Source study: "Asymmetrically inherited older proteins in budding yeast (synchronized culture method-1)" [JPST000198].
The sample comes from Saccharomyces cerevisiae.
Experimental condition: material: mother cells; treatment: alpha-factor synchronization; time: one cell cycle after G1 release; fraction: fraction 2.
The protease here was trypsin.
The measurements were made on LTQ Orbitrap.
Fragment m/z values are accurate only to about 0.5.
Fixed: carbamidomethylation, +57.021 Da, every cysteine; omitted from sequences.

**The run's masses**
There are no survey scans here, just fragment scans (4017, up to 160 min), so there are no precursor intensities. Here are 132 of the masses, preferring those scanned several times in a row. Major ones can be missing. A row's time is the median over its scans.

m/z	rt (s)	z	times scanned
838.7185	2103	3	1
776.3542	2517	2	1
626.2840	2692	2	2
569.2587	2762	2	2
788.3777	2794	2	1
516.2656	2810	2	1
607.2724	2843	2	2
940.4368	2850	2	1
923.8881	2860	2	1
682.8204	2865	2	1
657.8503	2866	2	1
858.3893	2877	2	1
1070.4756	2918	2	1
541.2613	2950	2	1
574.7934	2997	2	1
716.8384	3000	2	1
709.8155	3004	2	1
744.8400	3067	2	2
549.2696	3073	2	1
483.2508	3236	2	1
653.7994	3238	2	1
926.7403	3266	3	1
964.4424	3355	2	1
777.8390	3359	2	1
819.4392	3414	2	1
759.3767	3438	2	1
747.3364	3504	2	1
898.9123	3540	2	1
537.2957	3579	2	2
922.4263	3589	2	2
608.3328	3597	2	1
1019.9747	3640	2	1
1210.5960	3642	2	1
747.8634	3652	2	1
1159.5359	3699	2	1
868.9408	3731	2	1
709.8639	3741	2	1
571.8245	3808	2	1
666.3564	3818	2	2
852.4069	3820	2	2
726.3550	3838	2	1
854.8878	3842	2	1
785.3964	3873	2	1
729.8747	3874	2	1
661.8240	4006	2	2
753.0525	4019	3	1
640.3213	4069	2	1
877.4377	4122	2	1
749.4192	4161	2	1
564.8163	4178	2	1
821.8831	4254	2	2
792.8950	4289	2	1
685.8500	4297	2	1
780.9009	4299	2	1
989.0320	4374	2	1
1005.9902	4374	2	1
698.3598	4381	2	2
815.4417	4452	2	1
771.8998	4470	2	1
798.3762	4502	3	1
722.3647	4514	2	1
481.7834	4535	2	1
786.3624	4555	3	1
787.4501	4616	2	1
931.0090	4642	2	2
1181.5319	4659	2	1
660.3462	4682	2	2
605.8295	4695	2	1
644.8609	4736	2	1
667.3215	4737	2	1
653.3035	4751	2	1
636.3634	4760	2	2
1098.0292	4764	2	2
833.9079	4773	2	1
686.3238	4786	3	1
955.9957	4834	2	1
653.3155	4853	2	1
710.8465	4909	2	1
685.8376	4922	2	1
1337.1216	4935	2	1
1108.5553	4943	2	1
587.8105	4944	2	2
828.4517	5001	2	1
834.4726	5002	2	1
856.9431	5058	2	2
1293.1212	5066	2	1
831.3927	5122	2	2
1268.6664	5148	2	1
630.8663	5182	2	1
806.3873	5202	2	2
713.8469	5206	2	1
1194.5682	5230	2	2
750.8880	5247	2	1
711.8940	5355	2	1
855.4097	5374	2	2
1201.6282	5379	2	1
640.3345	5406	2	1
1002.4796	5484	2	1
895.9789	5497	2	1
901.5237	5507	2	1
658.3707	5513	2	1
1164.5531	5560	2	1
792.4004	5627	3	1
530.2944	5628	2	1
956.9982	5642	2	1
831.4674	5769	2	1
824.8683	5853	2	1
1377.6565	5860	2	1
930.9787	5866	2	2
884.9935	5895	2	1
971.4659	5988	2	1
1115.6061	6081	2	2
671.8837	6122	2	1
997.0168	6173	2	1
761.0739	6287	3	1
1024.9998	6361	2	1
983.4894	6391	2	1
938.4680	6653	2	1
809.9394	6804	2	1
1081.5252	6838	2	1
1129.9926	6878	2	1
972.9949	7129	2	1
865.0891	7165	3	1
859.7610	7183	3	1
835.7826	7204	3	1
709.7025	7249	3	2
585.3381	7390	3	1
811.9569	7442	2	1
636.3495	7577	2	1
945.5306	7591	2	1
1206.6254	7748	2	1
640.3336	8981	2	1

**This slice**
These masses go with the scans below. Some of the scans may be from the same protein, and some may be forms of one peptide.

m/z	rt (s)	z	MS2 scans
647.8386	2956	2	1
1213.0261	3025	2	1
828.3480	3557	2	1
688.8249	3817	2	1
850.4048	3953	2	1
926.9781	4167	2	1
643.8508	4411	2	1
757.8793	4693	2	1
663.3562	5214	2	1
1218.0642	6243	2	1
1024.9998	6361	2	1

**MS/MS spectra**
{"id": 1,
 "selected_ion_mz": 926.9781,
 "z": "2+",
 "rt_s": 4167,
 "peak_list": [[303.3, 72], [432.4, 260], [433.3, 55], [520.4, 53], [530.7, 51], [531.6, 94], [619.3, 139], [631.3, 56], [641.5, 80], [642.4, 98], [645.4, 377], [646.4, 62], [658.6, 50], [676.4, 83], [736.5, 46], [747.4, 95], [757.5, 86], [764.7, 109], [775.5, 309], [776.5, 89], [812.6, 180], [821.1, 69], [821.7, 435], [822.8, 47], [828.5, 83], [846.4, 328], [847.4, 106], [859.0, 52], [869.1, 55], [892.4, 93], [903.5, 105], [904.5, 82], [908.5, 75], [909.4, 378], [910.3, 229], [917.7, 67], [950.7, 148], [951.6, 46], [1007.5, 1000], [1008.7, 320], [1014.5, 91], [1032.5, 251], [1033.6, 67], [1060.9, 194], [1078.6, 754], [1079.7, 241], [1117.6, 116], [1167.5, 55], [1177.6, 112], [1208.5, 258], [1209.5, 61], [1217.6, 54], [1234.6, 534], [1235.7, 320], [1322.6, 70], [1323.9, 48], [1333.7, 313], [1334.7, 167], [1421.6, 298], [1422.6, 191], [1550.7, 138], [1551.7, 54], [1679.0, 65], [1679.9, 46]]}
ID: YADAVVGVAGEGLNVEQR[+6.0201], probability 90%
Identified fragments:
mz,ion
619.3,b6
676.4,b7
747.4,a8 or y6-NH3
757.5,b8-H2O
775.5,b8
776.5,b8 iso1
828.5,b9-H2O
846.4,b9
847.4,b9 iso1
903.5,b10
950.7,y8
951.6,y8 iso1
1007.5,y9
1008.7,y9 iso1
1014.5,b11-H2O
1032.5,b11
1033.6,b11 iso1
1078.6,y10
1079.7,y10 iso1
1177.6,y11
1217.6,y12-NH3
1234.6,y12
1235.7,y12 iso1
1333.7,y13
1334.7,y13 iso1

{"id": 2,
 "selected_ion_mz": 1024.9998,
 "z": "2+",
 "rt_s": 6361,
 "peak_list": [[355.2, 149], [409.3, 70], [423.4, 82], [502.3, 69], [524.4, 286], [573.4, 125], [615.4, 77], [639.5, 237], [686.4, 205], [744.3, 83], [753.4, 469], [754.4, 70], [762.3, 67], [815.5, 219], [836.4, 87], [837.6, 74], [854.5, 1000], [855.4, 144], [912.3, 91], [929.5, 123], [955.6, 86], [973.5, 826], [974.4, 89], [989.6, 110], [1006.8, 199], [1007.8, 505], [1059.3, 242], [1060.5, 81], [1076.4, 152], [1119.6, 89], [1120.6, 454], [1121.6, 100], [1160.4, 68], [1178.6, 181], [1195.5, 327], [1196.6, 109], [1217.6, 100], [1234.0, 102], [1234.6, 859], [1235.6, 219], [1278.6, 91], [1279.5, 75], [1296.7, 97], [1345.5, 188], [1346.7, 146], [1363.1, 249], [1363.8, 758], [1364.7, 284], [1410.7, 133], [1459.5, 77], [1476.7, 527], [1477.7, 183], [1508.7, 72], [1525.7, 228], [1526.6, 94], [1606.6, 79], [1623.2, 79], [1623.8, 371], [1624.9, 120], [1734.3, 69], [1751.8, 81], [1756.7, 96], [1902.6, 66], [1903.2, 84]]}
ID: APEQFIENFLTNDTFEK[+6.0201], probability 99%
Identified fragments:
mz,ion
409.3,b4-NH3
573.4,b5
686.4,b6
815.5,b7
929.5,b8
955.6,y8-H2O
973.5,y8
974.4,y8 iso1
989.6,y16++
1120.6,y9
1121.6,y9 iso1
1217.6,y10-NH3
1234.6,y10
1235.6,y10 iso1
1363.8,y11
1364.7,y11 iso1
1476.7,y12
1477.7,y12 iso1
1623.8,y13
1624.9,y13 iso1
1751.8,y14

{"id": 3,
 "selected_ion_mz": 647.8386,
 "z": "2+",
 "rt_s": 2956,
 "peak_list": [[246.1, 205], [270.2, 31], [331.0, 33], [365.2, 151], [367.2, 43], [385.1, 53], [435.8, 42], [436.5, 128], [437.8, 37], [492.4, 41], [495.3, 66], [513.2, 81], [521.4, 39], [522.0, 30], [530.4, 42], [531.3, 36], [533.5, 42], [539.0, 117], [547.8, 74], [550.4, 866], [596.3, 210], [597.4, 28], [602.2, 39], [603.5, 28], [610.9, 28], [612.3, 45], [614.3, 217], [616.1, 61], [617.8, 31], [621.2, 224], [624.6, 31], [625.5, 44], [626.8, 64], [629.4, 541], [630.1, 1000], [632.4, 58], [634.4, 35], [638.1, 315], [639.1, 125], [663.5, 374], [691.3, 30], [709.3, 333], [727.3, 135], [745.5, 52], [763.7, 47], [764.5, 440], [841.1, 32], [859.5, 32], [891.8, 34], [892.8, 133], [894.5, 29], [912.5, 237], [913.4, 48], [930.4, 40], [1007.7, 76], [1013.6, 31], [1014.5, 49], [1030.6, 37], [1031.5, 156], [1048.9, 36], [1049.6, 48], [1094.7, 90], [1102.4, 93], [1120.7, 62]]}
ID: EASDQTINALAR[+6.0201], probability 99%
Identified fragments:
mz,ion
270.2,b3-H2O
365.2,y3
385.1,b4-H2O
436.5,y4
513.2,b5-H2O
533.5,y5-NH3
539.0,y10-H2O++
550.4,y5
614.3,b6-H2O
632.4,b6
663.5,y6
727.3,b7-H2O
745.5,b7
764.5,y7
859.5,b8
892.8,y8
912.5,b9-H2O
930.4,b9
1007.7,y9
1094.7,y10

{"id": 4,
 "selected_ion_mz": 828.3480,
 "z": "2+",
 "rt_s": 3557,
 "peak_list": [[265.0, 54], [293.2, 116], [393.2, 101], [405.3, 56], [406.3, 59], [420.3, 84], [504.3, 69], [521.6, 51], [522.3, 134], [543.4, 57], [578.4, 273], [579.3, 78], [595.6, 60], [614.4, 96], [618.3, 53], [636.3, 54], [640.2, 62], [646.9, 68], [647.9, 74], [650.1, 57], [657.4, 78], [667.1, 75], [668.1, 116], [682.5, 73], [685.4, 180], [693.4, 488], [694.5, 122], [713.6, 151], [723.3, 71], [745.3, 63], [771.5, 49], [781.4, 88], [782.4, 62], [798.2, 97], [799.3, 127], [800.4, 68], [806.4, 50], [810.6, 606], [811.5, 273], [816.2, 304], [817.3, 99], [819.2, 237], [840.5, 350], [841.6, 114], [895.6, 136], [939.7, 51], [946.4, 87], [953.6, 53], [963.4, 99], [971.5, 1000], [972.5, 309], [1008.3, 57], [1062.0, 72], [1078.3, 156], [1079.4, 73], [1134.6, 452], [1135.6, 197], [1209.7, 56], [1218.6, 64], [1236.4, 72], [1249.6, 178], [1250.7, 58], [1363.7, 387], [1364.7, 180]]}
ID: YENDYMFDGTTTAK, probability 99%
Identified fragments:
mz,ion
293.2,b2
420.3,y4
504.3,b4-H2O
521.6,y5
522.3,b4
578.4,y6
579.3,y6 iso1
657.4,a5
682.5,y12++
685.4,b5
693.4,y7
694.5,y7 iso1
799.3,b6-NH3
800.4,b6-NH3 iso1
816.2,b6
817.3,b6 iso1
819.2,parent-H2O++
840.5,y8
841.6,y8 iso1
946.4,b7-NH3
953.6,y9-H2O
963.4,b7
971.5,y9
972.5,y9 iso1
1134.6,y10
1135.6,y10 iso1
1218.6,b10-H2O
1249.6,y11
1250.7,y11 iso1
1363.7,y12
1364.7,y12 iso1

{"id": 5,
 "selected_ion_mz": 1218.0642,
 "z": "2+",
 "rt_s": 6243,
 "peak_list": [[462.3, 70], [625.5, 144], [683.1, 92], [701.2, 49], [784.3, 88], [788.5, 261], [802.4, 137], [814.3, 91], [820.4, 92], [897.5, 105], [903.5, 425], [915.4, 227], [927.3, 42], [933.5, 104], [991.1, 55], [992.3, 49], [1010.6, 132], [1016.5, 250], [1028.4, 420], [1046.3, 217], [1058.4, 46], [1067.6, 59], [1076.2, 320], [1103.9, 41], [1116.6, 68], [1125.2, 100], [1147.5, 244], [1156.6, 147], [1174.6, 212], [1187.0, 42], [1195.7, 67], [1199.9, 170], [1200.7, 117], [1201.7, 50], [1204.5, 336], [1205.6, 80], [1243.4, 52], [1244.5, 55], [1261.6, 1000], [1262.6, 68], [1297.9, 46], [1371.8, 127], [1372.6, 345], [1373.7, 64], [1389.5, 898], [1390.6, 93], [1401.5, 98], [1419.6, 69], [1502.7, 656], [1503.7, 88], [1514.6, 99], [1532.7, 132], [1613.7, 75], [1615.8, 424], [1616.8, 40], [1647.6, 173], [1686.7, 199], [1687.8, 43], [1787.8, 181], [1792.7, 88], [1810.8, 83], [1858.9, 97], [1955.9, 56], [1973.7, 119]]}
ID: TSICDATALIQGGMLDYYEGTR, probability 99%
Identified fragments:
mz,ion
625.5,y5
788.5,y6
802.4,b8-H2O
820.4,b8
903.5,y7
915.4,b9-H2O
933.5,b9
1016.5,y8
1028.4,b10-H2O
1046.3,b10
1058.4,y19-H2O++
1067.6,y19++
1147.5,y9
1156.6,b11-H2O
1174.6,b11
1204.5,y10
1205.6,y10 iso1
1243.4,y11-H2O
1244.5,y11-NH3
1261.6,y11
1262.6,y11 iso1
1372.6,y12-NH3
1373.7,y12-NH3 iso1
1389.5,y12
1390.6,y12 iso1
1401.5,b14-H2O
1419.6,b14
1502.7,y13
1503.7,y13 iso1
1514.6,b15-H2O
1532.7,b15
1615.8,y14
1616.8,y14 iso1
1647.6,b16
1686.7,y15
1687.8,y15 iso1
1787.8,y16
1792.7,b17-H2O
1810.8,b17
1858.9,y17
1973.7,b18 or y18

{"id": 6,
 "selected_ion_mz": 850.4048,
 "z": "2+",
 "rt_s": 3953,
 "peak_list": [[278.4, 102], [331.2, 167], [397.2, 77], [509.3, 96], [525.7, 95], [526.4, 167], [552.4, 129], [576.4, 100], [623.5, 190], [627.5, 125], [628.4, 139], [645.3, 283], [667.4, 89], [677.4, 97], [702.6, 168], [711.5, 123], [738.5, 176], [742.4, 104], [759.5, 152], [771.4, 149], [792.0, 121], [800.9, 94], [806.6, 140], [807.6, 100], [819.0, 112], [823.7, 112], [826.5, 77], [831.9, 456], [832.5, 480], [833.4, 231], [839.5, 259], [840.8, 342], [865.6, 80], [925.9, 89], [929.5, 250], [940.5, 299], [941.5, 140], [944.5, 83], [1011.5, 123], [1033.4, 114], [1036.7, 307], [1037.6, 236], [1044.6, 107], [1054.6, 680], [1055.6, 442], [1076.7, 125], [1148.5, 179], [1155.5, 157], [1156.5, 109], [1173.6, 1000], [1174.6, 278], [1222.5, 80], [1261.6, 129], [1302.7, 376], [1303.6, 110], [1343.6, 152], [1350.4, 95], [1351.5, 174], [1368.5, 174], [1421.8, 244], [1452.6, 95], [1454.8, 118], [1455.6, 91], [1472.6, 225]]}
ID: VKEGIEDFDDIYEK, probability 99%
Identified fragments:
mz,ion
397.2,b4-NH3
509.3,b5-H2O
552.4,y4
628.4,a6
667.4,y5
771.4,b7
800.9,y13++
929.5,y7
1033.4,b9
1044.6,y8
1148.5,b10
1155.5,y9-H2O
1156.5,y9-H2O iso1
1173.6,y9
1174.6,y9 iso1
1261.6,b11
1343.6,y11
1472.6,y12

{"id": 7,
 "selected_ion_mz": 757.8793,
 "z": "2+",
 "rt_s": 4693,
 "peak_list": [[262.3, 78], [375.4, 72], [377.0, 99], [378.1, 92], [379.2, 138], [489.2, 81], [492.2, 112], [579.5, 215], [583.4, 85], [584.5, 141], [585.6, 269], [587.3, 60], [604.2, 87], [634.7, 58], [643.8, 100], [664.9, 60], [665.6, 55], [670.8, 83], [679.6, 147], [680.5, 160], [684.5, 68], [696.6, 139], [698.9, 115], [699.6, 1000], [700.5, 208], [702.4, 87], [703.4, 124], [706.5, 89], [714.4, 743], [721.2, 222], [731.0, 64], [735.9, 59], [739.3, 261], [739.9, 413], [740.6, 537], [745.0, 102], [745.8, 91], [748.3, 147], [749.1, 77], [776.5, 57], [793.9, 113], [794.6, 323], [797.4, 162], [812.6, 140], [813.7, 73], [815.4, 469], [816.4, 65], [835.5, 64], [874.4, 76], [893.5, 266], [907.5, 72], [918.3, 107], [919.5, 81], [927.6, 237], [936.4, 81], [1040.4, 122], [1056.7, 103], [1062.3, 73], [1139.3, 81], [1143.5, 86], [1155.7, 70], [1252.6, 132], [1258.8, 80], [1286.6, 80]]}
ID: EVMDFVNTPLTDK[+6.0201], probability 99%
Identified fragments:
mz,ion
579.5,y5
604.2,b5-H2O
643.8,y11++
680.5,y6
684.5,y12-H2O++
703.4,b6-H2O
721.2,b6
776.5,y7-H2O
794.6,y7
835.5,b7
893.5,y8
918.3,b8-H2O
936.4,b8
1040.4,y9
1155.7,y10
1286.6,y11

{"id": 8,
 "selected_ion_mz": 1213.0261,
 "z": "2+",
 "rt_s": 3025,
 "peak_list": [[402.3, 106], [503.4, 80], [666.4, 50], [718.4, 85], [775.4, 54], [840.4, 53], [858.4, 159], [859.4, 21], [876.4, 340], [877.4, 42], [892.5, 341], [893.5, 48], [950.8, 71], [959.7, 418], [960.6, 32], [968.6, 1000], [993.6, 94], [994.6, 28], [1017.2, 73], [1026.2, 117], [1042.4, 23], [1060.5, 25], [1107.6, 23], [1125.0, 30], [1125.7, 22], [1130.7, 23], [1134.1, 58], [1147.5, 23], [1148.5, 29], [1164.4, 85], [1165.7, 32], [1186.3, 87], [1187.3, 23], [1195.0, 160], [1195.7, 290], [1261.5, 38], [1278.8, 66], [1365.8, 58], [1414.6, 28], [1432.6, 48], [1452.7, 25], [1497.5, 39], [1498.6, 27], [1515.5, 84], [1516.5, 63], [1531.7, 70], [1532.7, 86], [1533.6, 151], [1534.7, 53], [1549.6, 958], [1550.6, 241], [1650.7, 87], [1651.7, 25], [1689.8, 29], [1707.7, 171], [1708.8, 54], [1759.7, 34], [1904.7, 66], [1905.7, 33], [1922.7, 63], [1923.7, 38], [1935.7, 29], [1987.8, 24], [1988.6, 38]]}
ID: ASSEDPMGTPSSNGNTPEYTPASK, probability 99%
Identified fragments:
mz,ion
402.3,y4
503.4,y5
666.4,y6
718.4,b7
858.4,b9-H2O
859.4,b9-H2O iso1
876.4,b9
877.4,b9 iso1
892.5,y8
893.5,y8 iso1
959.7,y19-H2O++
968.6,y19++
993.6,y9
994.6,y9 iso1
1026.2,y20++
1042.4,b11-H2O
1060.5,b11
1107.6,y10
1134.1,y22++
1164.4,y11
1278.8,y12
1365.8,y13
1414.6,b15-H2O
1432.6,b15
1452.7,y14
1515.5,b16-H2O
1531.7,y15-H2O
1532.7,y15-NH3
1533.6,b16
1534.7,b16 iso1
1549.6,y15
1550.6,y15 iso1
1650.7,y16
1651.7,y16 iso1
1689.8,y17-H2O
1707.7,y17
1708.8,y17 iso1
1759.7,b18
1904.7,b19-H2O
1922.7,b19
1923.7,b19 iso1
1935.7,y19

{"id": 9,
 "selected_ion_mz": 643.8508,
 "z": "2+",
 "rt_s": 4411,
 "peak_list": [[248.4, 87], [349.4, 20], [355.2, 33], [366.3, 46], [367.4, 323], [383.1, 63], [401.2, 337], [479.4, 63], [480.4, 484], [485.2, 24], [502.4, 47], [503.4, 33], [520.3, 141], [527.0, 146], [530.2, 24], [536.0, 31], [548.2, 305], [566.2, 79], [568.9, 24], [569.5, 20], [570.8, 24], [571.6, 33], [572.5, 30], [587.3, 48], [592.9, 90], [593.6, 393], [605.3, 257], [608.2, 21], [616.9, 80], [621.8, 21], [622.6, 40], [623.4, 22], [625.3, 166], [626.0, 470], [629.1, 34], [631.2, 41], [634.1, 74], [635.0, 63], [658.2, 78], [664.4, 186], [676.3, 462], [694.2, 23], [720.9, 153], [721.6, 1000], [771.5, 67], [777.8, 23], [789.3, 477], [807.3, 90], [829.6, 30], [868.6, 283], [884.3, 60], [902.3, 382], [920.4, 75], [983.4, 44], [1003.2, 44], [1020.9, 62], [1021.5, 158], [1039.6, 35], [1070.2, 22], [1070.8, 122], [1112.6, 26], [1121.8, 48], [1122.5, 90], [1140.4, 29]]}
ID: ESSDFGAIILTK[+6.0201], probability 98%
Identified fragments:
mz,ion
349.4,y3-H2O
367.4,y3
401.2,b4-H2O
480.4,y4
527.0,y10-H2O++
536.0,y10++
548.2,b5-H2O
566.2,b5
593.6,y5
605.3,b6-H2O
664.4,y6
676.3,b7-H2O
694.2,b7
721.6,y7
789.3,b8-H2O
807.3,b8
868.6,y8
920.4,b9
1070.8,y10

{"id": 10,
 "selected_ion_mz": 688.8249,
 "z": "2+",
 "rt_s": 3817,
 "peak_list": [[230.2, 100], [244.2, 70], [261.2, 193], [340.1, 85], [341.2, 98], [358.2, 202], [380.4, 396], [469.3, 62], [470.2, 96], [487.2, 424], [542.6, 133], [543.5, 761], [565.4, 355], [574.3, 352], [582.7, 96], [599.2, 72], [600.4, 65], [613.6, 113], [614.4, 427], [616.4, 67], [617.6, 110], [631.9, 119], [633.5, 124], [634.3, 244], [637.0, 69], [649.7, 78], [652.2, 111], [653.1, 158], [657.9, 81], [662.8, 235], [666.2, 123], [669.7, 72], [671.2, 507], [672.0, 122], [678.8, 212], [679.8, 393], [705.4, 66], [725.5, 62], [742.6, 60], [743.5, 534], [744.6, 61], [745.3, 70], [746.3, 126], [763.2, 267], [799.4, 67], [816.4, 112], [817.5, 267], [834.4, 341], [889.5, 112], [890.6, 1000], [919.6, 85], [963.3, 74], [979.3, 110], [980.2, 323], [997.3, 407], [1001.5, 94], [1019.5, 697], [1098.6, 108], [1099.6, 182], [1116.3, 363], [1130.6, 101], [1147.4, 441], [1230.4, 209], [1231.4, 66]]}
ID: NDQEFEAYLNK[+6.0201], probability 99%
Identified fragments:
mz,ion
230.2,b2
340.1,b3-H2O
341.2,b3-NH3
358.2,b3
380.4,y3
469.3,b4-H2O
470.2,b4-NH3
487.2,b4
543.5,y4
574.3,y9++
614.4,y5
616.4,b5-H2O
631.9,y10++
634.3,b5
679.8,parent-H2O++
725.5,y6-H2O
743.5,y6
744.6,y6 iso1
745.3,b6-H2O
746.3,b6-NH3
763.2,b6
816.4,b7-H2O
817.5,b7-NH3
834.4,b7
890.6,y7
979.3,b8-H2O
997.3,b8
1001.5,y8-H2O
1019.5,y8
1130.6,y9-NH3
1147.4,y9

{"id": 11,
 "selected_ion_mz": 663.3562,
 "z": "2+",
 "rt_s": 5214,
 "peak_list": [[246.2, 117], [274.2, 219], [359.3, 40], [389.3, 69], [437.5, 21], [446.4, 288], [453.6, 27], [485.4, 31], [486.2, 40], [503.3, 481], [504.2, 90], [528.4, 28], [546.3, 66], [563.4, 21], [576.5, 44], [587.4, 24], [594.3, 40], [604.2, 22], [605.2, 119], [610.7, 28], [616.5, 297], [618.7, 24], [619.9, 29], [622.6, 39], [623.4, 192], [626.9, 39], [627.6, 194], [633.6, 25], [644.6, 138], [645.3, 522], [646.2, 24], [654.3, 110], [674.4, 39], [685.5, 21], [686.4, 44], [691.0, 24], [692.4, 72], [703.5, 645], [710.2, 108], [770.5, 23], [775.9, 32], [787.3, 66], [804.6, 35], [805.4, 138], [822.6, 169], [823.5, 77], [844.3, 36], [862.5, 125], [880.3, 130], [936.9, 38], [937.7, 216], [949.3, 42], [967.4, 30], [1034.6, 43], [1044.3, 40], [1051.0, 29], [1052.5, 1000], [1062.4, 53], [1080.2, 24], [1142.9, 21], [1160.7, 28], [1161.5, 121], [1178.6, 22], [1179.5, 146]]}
ID: SWDDLSIGSIVK[+6.0201], probability 65%; something unlisted, probability 35%
Identified fragments:
mz,ion
246.2,a2
274.2,b2
389.3,b3
486.2,b4-H2O
619.9,y11++
622.6,y6
654.3,parent-H2O++
686.4,b6-H2O
804.6,y8-H2O
822.6,y8
823.5,y8 iso1
937.7,y9
1034.6,y10-H2O
1052.5,y10

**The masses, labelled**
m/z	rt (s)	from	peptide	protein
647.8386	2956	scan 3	EASDQTINALAR[+6.0201]	YKR018C (or a close relative)
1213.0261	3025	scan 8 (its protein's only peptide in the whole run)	ASSEDPMGTPSSNGNTPEYTPASK	MSO1 (rests on one peptide)
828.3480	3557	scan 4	YENDYMFDGTTTAK	UBR1
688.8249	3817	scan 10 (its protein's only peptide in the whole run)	NDQEFEAYLNK[+6.0201]	GDH2 (rests on one peptide)
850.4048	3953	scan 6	VKEGIEDFDDIYEK	NOT5
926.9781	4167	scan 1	YADAVVGVAGEGLNVEQR[+6.0201]	PDR5
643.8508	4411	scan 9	ESSDFGAIILTK[+6.0201]	SRP54
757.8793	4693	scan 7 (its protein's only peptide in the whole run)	EVMDFVNTPLTDK[+6.0201]	RTF1 (rests on one peptide)
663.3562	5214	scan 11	SWDDLSIGSIVK[+6.0201] (uncertain)	RRP5, if the peptide is right
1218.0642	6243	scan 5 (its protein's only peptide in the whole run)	TSICDATALIQGGMLDYYEGTR	DFG5 (rests on one peptide)
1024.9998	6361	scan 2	APEQFIENFLTNDTFEK[+6.0201]	NUP188